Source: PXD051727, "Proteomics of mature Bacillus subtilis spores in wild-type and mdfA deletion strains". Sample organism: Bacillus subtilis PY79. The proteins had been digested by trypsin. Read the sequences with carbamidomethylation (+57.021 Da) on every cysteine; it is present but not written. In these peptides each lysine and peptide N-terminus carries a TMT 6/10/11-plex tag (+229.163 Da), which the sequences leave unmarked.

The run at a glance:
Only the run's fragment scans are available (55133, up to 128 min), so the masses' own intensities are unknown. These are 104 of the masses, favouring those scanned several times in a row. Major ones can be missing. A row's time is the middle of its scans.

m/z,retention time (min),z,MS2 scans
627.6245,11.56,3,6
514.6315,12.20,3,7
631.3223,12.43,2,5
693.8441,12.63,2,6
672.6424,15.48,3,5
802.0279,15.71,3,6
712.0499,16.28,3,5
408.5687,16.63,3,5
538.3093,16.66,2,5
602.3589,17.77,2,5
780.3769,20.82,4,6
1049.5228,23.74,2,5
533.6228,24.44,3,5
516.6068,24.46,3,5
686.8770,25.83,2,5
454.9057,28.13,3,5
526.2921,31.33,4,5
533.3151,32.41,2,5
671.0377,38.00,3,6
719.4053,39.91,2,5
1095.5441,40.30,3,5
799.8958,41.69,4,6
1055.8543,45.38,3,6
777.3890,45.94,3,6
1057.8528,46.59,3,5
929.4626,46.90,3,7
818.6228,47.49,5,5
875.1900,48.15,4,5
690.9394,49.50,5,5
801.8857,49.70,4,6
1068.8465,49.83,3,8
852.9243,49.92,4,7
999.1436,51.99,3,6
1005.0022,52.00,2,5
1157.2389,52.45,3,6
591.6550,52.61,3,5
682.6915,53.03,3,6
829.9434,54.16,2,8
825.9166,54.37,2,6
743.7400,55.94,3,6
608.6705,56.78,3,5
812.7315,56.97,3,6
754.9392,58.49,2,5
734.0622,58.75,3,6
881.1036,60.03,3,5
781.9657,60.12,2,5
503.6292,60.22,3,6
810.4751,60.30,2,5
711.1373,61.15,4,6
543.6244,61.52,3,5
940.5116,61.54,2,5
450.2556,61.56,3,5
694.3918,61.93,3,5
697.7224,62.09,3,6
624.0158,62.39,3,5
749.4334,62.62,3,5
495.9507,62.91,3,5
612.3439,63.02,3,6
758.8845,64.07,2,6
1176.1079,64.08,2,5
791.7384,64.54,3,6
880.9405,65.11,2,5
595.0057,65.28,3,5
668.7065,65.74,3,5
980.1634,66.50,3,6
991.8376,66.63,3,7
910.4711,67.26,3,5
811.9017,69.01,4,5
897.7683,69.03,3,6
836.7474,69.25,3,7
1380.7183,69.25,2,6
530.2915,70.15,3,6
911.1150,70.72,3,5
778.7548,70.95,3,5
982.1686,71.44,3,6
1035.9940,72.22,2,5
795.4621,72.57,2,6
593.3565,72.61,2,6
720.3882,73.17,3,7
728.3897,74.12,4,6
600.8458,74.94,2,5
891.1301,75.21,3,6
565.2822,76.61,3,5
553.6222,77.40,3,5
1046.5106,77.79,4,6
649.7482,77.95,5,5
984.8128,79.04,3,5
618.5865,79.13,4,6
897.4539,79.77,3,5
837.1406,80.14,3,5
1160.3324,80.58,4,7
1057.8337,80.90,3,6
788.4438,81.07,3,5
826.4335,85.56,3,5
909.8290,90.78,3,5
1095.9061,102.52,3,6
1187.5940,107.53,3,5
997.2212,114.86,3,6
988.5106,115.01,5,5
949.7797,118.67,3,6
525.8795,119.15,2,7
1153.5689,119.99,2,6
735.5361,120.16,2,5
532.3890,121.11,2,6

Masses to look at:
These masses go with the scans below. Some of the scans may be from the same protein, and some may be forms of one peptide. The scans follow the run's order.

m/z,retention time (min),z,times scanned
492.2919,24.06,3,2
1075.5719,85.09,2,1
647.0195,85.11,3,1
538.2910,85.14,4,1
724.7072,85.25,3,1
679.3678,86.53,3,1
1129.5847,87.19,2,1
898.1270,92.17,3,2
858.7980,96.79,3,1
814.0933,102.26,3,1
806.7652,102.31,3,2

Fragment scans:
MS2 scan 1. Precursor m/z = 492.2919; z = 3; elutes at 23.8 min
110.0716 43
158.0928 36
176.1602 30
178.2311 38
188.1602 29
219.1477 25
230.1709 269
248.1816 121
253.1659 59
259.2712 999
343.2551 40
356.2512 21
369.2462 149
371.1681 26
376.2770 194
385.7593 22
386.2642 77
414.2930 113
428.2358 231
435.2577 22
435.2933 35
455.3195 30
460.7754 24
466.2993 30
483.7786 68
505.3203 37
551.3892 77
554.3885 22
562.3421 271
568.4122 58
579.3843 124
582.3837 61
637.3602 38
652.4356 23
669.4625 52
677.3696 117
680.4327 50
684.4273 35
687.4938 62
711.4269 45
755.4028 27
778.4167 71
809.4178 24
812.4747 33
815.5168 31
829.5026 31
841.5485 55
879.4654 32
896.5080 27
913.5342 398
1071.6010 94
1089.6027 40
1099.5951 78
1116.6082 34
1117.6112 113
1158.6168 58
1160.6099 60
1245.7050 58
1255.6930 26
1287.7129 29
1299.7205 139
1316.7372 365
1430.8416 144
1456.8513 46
Suggested sequence: RPLTTDGEK [very high]
Annotation:
376.28,y1
505.32,y2
253.17,y2++
562.34,y3
677.37,y4
778.42,y5
879.47,y6
1089.60,y8
913.53,b6
1099.60,b8
1071.60,y8-H2O
466.30,b2-NH3
579.38,b3-NH3
680.43,b4-NH3
896.51,b6-NH3
568.41,a3
230.17,tag ion

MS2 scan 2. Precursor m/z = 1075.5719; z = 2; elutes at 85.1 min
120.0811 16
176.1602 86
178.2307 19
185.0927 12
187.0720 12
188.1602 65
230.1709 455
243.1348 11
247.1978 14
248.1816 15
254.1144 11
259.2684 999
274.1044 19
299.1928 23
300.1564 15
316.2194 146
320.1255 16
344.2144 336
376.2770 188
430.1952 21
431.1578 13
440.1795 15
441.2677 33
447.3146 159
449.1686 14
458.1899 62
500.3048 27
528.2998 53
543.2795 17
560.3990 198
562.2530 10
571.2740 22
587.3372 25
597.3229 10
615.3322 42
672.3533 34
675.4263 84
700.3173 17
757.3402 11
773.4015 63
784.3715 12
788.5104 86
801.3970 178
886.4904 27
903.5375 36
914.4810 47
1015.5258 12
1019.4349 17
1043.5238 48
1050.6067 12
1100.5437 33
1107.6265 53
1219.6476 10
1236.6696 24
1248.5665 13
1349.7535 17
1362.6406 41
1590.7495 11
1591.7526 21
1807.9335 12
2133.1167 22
Suggested sequence: NPSSGEIEGFDIDIAK [very high]
Annotation:
376.28,y1
447.31,y2
560.40,y3
675.43,y4
788.51,y5
903.54,y6
1050.61,y7
1107.63,y8
1236.67,y9
1349.75,y10
344.21,b1
441.27,b2
528.30,b3
615.33,b4
672.35,b5
801.40,b6
914.48,b7
1043.52,b8
1100.54,b9
1362.64,b11
1590.75,b13
1219.65,y9-NH3
597.32,b4-H2O
784.37,b6-NH3
316.22,a1
500.30,a3
587.34,a4
773.40,a6
886.49,a7
1015.53,a8
185.09,internal-PS
187.07,internal-GE
243.13,internal-EI
274.10,internal-SGE
300.16,internal-GEI
320.13,internal-GFD
449.17,internal-EGFD
458.19,internal-PSSGE
571.27,internal-PSSGEI
120.08,Imm-F
230.17,tag ion
1591.75,b13 M+1

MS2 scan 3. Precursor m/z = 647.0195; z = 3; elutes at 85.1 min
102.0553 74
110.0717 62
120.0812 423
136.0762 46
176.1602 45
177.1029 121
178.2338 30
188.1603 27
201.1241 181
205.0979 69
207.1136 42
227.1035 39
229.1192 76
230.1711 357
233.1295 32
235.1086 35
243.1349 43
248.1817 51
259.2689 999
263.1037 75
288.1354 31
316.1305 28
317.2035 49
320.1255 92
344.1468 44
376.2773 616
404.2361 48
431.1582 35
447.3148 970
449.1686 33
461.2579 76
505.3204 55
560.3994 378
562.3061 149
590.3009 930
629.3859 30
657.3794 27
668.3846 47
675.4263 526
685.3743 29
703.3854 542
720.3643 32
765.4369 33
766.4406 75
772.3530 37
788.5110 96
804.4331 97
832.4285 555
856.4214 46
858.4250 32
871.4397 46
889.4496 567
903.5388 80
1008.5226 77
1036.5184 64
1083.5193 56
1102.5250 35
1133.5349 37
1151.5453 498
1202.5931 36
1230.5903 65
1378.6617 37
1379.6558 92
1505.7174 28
Against scan 2, this peptide measures about 211.09 Da lighter. Recurring here: scan 2's y1, y2, y3, y4, y5 and y6. Shifted by that mass: that scan's b3 to 317.20 (b1 here), b4 to 404.24 (b2 here), b5 to 461.26 (b3 here), b6 to 590.30 (b4 here), b7 to 703.39 (b5 here).
Suggested sequence: SSGEIEGFDIDIAK [very high]
Annotation:
376.28,y1
447.31,y2
560.40,y3
675.43,y4
788.51,y5
903.54,y6
317.20,b1
404.24,b2
461.26,b3
590.30,b4
703.39,b5
832.43,b6
889.45,b7
1036.52,b8
1151.55,b9
1379.66,b11
685.37,b5-H2O
871.44,b7-H2O
1133.53,b9-H2O
562.31,a4
804.43,a6
1008.52,a8
177.10,internal-GF-CO
201.12,internal-DI-CO
205.10,internal-GF
229.12,internal-DI
235.11,internal-FD-CO
243.13,internal-EI
263.10,internal-FD
320.13,internal-GFD
344.15,internal-DID
449.17,internal-EGFD
102.06,Imm-E
120.08,Imm-F
230.17,tag ion

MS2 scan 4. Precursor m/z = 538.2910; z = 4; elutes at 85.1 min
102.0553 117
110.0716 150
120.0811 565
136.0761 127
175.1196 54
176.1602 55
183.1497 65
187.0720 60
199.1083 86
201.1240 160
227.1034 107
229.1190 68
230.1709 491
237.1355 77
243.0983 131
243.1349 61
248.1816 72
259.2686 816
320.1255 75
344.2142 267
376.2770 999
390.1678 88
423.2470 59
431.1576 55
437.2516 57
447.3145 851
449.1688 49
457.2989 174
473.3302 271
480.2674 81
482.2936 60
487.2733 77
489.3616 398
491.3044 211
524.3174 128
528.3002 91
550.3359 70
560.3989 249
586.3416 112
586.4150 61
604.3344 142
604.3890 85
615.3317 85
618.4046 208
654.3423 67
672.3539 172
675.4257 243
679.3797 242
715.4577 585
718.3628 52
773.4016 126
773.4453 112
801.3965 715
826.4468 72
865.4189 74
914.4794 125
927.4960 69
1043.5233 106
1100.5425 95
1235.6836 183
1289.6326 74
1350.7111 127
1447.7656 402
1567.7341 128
Same neutral mass as scan 2, in a different charge state and at about the same time. The peaks in common include that scan's b6, b7, b8, b9, y1, y2, y3 and y4.
Suggested sequence: NPSSGEIEGFDIDIAK [very high]
Annotation:
376.28,y1
447.31,y2
560.40,y3
675.43,y4
344.21,b1
528.30,b3
615.33,b4
672.35,b5
801.40,b6
914.48,b7
1043.52,b8
1100.54,b9
654.34,b5-H2O
773.40,a6
320.13,internal-GFD
449.17,internal-EGFD
102.06,Imm-E
120.08,Imm-F
230.17,tag ion

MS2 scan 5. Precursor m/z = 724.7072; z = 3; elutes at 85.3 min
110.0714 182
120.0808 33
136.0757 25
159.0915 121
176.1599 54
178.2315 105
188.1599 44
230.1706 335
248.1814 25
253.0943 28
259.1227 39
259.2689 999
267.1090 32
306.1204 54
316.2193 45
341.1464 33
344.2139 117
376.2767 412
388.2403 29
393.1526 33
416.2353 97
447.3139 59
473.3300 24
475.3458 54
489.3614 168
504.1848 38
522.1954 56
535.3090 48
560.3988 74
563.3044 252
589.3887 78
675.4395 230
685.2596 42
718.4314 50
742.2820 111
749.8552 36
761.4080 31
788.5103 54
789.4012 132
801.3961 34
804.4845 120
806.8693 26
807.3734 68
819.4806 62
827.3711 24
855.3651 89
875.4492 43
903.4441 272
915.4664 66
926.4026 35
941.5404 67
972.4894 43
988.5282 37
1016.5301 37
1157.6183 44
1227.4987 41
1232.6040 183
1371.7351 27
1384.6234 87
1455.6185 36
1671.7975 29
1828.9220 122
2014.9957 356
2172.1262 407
Suggested sequence: NPSSGEIEGFDIDIAK, carrying a sodium ion in place of a proton (+21.982 Da) at an undetermined site [low]
Annotation:
376.28,y1
447.31,y2
560.40,y3
788.51,y5
1371.74,y10
1828.92,y15
344.21,b1
801.40,b6
1384.62,b11
316.22,a1
2172.13,parent
120.08,Imm-F
230.17,tag ion

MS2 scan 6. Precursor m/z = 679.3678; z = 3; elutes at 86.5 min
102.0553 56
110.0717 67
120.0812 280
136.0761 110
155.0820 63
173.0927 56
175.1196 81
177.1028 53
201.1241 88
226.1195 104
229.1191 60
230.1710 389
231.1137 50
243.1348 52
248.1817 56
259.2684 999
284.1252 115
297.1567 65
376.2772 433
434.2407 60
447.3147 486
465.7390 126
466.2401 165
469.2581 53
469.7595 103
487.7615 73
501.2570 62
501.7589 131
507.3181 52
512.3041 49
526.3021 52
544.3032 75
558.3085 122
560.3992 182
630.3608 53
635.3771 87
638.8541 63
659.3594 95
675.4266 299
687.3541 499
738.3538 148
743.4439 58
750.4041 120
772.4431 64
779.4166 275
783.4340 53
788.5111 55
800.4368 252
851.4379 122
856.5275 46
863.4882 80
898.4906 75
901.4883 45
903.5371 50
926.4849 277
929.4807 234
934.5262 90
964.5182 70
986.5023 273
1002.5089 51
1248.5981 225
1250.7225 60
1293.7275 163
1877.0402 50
Relative to scan 3, the neutral mass is about 97.04 Da heavier. The peaks in common include scan 3's y1, y2, y3, y4, y5 and y6. Shifted by that mass: that scan's b3 to 558.31 (b4 here), b4 to 687.35 (b5 here), b5 to 800.44 (b6 here), b6 to 929.48 (b7 here), b7 to 986.50 (b8 here).
Suggested sequence: PSSGEIEGFDIDIAK [very high]
Annotation:
376.28,y1
447.31,y2
560.40,y3
675.43,y4
788.51,y5
903.54,y6
558.31,b4
687.35,b5
800.44,b6
929.48,b7
986.50,b8
1248.60,b10
659.36,a5
772.44,a6
901.49,a7
102.06,Imm-E
120.08,Imm-F
230.17,tag ion

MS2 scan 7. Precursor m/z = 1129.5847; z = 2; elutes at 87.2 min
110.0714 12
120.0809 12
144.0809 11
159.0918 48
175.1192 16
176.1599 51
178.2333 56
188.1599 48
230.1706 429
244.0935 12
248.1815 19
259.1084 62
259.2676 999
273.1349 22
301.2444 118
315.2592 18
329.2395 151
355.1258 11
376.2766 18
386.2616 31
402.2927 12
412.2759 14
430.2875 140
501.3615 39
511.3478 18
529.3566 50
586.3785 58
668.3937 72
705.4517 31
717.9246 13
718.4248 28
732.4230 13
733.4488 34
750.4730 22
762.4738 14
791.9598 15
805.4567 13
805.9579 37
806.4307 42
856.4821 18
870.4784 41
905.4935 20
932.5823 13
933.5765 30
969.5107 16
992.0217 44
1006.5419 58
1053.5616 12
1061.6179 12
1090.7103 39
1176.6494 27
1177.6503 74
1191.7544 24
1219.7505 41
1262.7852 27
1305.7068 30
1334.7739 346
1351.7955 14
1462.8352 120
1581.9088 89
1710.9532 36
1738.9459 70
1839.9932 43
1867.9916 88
Suggested sequence: VTVGFKEDQFEENWA selected as M+1 [high]; or VTVGFKEDQFEEN(+0.98)WA [very low]
Annotation (first sequence):
329.24,b1
430.29,b2
529.36,b3
586.38,b4
733.45,b5
1090.71,b6
1219.75,b7
1334.77,b8
1462.84,b9
805.46,b10++
1738.95,b11
1867.99,b12
412.28,b2-H2O
511.35,b3-H2O
301.24,a1
402.29,a2
501.36,a3
705.45,a5
1191.75,a7
1710.95,a11
1839.99,a12
120.08,Imm-F
159.09,Imm-W
230.17,tag ion
805.96,b10++ M+1

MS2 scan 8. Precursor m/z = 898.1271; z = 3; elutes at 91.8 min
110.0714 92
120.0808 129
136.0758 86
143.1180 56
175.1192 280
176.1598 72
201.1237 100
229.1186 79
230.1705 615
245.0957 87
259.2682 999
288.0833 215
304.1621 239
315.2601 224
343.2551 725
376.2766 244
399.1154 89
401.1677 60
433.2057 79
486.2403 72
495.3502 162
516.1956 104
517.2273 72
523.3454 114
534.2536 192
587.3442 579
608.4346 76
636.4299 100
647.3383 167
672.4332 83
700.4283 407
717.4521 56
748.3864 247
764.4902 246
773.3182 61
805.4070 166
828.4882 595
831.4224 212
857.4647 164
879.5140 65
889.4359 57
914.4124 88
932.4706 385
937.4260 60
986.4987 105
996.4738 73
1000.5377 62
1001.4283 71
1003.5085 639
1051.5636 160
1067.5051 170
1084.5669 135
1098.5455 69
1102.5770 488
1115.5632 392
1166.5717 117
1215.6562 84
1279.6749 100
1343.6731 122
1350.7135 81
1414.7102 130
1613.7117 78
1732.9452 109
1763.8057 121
Suggested sequence: IPM(+15.99)LQNGDIDAIVATM(+15.99)TITEER [very high]
Annotation:
175.12,y1
304.16,y2
433.21,y3
534.25,y4
647.34,y5
748.39,y6
996.47,y8
1067.51,y9
1166.57,y10
343.26,b1
587.34,b3
700.43,b4
828.49,b5
517.23,y4-NH3
831.42,y7-CH4SO
932.47,y8-CH4SO
1003.51,y9-CH4SO
1102.58,y10-CH4SO
1215.66,y11-CH4SO
523.35,b3-CH4SO
636.43,b4-CH4SO
764.49,b5-CH4SO
315.26,a1
672.43,a4
401.17,internal-GDID
486.24,internal-PM(+15.99)LQ
230.17,tag ion

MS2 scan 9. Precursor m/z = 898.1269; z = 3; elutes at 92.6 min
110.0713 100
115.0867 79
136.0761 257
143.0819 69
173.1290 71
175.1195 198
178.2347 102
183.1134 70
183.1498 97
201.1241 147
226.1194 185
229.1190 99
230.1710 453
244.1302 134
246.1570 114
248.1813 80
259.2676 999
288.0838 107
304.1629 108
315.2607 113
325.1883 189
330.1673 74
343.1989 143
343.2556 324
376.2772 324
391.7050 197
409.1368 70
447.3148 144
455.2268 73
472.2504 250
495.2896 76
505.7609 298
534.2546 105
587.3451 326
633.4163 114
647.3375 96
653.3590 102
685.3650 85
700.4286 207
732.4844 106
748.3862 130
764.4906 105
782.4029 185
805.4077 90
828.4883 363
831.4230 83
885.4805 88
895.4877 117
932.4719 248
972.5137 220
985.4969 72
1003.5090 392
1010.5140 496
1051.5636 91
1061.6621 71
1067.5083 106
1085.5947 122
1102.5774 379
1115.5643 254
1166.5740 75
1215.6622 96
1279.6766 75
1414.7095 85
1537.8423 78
The same precursor as scan 8. Shared peaks include scan 8's b5, y1, y2, y4, y5, y6, y9 and y10.
Suggested sequence: IPM(+15.99)LQNGDIDAIVATM(+15.99)TITEER [very high]
Annotation:
175.12,y1
304.16,y2
534.25,y4
647.34,y5
748.39,y6
1067.51,y9
1166.57,y10
343.26,b1
587.35,b3
700.43,b4
828.49,b5
831.42,y7-CH4SO
932.47,y8-CH4SO
1003.51,y9-CH4SO
1102.58,y10-CH4SO
1215.66,y11-CH4SO
764.49,b5-CH4SO
315.26,a1
230.17,tag ion

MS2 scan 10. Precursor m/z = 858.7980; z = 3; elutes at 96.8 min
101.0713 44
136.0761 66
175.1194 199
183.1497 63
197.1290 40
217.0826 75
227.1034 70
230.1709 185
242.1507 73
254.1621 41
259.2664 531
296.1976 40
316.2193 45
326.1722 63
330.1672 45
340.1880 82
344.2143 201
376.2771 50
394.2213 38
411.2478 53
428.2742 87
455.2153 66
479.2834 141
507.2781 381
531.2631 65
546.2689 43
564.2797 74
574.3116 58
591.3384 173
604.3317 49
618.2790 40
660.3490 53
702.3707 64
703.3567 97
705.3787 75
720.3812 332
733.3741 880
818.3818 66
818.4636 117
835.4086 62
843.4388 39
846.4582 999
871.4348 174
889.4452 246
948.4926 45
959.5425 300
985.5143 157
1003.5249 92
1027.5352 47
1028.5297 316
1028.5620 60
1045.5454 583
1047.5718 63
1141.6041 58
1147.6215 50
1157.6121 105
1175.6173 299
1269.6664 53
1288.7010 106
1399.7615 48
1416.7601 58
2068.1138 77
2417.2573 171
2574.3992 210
Suggested sequence: NYPELISELQIPLDEYPRR [very high]
Annotation:
175.12,y1
428.27,y3
591.34,y4
720.38,y5
835.41,y6
948.49,y7
1045.55,y8
1399.76,y11
2068.11,y17
344.21,b1
507.28,b2
604.33,b3
733.37,b4
846.46,b5
959.54,b6
1175.62,b8
1288.70,b9
1416.76,b10
411.25,y3-NH3
574.31,y4-NH3
702.37,y5-H2O
703.36,y5-NH3
818.38,y6-NH3
1027.54,y8-H2O
1141.60,y9-NH3
1269.67,y10-NH3
1028.56,b7-H2O
1157.61,b8-H2O
316.22,a1
479.28,a2
705.38,a4
818.46,a5
1147.62,a8
2574.40,parent
217.08,internal-SE
227.10,internal-PE
242.15,internal-LQ
254.16,internal-PR
326.17,internal-PLD
330.17,internal-ISE
340.19,internal-PEL
455.22,internal-PLDE
546.27,internal-EYPR
618.28,internal-PLDEY
101.07,Imm-Q
136.08,Imm-Y
230.17,tag ion

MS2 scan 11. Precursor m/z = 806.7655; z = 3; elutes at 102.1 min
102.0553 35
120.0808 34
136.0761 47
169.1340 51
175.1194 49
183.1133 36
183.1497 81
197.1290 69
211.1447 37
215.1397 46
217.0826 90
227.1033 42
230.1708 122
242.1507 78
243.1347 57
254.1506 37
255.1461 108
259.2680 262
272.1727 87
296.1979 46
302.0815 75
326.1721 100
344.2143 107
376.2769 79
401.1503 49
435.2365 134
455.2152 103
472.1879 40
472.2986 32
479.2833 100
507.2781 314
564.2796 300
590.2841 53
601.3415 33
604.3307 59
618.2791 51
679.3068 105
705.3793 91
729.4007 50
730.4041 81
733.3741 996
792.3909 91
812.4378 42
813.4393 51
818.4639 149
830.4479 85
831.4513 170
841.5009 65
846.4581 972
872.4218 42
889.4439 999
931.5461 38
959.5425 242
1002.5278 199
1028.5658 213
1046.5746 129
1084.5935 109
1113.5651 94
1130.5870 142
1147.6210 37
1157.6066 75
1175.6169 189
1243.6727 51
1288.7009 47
Against scan 10, this peptide measures about 156.10 Da lighter. Shared peaks include that scan's b2, b3, b4, b5, b6, b8, b9 and y1. Shifted by that mass: that scan's y3 to 272.17 (y2 here), y4 to 435.24 (y3 here), y5 to 564.28 (y4 here), y6 to 679.31 (y5 here), y7 to 792.39 (y6 here).
Suggested sequence: NYPELISELQIPLDEYPR [very high]
Annotation:
175.12,y1
272.17,y2
435.24,y3
564.28,y4
679.31,y5
792.39,y6
889.44,y7
1002.53,y8
1130.59,y9
1243.67,y10
344.21,b1
507.28,b2
604.33,b3
733.37,b4
846.46,b5
959.54,b6
1046.57,b7
1175.62,b8
1288.70,b9
255.15,y2-NH3
872.42,y7-NH3
1113.57,y9-NH3
1028.57,b7-H2O
1157.61,b8-H2O
479.28,a2
705.38,a4
818.46,a5
931.55,a6
1147.62,a8
183.15,internal-IP-CO
211.14,internal-IP
215.14,internal-EL-CO
217.08,internal-SE
227.10,internal-PE
242.15,internal-LQ
243.13,internal-EL
326.17,internal-PLD
455.22,internal-PLDE
618.28,internal-PLDEY
102.06,Imm-E
136.08,Imm-Y
230.17,tag ion

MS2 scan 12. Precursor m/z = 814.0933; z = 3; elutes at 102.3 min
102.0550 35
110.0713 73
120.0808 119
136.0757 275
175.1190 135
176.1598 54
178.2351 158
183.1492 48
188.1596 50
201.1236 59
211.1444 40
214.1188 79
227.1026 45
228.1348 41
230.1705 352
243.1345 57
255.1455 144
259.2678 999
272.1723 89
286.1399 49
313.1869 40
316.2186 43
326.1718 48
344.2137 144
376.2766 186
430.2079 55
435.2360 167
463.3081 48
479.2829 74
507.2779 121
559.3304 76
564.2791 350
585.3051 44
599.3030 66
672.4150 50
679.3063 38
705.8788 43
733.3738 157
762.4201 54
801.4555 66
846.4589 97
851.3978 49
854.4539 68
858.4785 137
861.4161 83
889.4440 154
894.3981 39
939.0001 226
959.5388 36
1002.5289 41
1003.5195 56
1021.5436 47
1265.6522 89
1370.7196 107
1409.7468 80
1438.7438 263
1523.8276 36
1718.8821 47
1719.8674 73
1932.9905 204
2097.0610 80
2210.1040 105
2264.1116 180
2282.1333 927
Compared with scan 11, the neutral mass is about 21.98 Da heavier. The peaks in common include scan 11's b6, y1, y2, y3, y4, y5, y7 and y8.
Suggested sequence: NYPELISELQIPLDEYPR and a sodium ion in place of a proton (+21.982 Da), position not fixed by the fragments [high]
Annotation:
175.12,y1
272.17,y2
435.24,y3
564.28,y4
679.31,y5
889.44,y7
1002.53,y8
854.45,y14++
2097.06,y17
344.21,b1
507.28,b2
733.37,b4
846.46,b5
959.54,b6
1438.74,b10
255.15,y2-NH3
316.22,a1
479.28,a2
326.17,internal-PLD
102.06,Imm-E
136.08,Imm-Y
230.17,tag ion

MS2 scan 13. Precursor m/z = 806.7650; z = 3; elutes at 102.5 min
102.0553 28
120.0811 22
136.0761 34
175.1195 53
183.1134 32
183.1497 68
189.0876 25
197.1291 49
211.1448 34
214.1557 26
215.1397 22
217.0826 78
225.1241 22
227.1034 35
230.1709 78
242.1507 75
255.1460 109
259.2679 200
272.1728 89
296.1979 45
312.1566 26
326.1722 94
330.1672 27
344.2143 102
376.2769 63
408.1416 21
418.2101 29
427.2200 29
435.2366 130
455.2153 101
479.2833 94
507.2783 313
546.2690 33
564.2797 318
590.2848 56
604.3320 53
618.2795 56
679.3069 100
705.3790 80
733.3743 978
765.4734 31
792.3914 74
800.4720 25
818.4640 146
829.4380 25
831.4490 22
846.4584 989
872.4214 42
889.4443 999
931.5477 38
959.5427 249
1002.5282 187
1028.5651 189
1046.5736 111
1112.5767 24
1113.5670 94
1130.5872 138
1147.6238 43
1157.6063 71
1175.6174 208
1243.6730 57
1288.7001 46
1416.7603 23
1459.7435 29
Same precursor as scan 11 and at about the same time. The peaks in common include that scan's y3, y4, y5, y6, y7, y8, y9 and y10.
Suggested sequence: NYPELISELQIPLDEYPR [very high]
Annotation:
175.12,y1
272.17,y2
435.24,y3
564.28,y4
679.31,y5
792.39,y6
889.44,y7
1002.53,y8
1130.59,y9
1243.67,y10
1459.74,y12
344.21,b1
507.28,b2
604.33,b3
733.37,b4
846.46,b5
959.54,b6
1046.57,b7
1175.62,b8
1288.70,b9
1416.76,b10
255.15,y2-NH3
418.21,y3-NH3
546.27,y4-H2O
872.42,y7-NH3
1112.58,y9-H2O
1113.57,y9-NH3
829.44,b5-NH3
1028.57,b7-H2O
1157.61,b8-H2O
479.28,a2
705.38,a4
818.46,a5
931.55,a6
1147.62,a8
183.15,internal-IP-CO
189.09,internal-SE-CO
211.14,internal-IP
214.16,internal-LQ-CO
217.08,internal-SE
227.10,internal-PE
242.15,internal-LQ
312.16,internal-ISE-H2O
326.17,internal-PLD
330.17,internal-ISE
408.14,internal-DEY
455.22,internal-PLDE
618.28,internal-PLDEY
102.06,Imm-E
136.08,Imm-Y
230.17,tag ion

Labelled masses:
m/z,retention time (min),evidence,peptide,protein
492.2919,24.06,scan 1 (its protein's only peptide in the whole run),RPLTTDGEK,yusI (rests on one peptide)
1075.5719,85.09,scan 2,NPSSGEIEGFDIDIAK,glnH
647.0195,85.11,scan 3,SSGEIEGFDIDIAK,glnH
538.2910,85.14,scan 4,NPSSGEIEGFDIDIAK,glnH
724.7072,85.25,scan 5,"NPSSGEIEGFDIDIAK, carrying a sodium ion in place of a proton (+21.982 Da) at an undetermined site (only a guess)","glnH, if the peptide is right"
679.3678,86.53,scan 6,PSSGEIEGFDIDIAK,glnH
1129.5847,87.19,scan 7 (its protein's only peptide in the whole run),VTVGFKEDQFEENWA selected as M+1,yusI (rests on one peptide)
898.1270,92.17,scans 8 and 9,IPM(+15.99)LQNGDIDAIVATM(+15.99)TITEER,glnH
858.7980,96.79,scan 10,NYPELISELQIPLDEYPRR,melA
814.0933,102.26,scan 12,NYPELISELQIPLDEYPR with a sodium ion in place of a proton (+21.982 Da) (unlocalised),melA
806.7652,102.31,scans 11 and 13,NYPELISELQIPLDEYPR,melA

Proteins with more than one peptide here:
- Scans 1 and 7: 2 peptides of Uncharacterized protein YusI (yusI, O32175). These scans cover residues 95-118 of its 118 residues.
- Scans 2, 3, 4, 6, 8 and 9: 4 peptides of ABC transporter glutamine-binding protein GlnH (glnH, O34563). These scans cover residues 63-78 and 102-123 of its 273 residues. Scan 5 may belong here too.
- Scans 10, 11, 12 and 13: 2 peptides of Alpha-galactosidase (melA, O34645). These scans cover residues 263-281 of its 432 residues.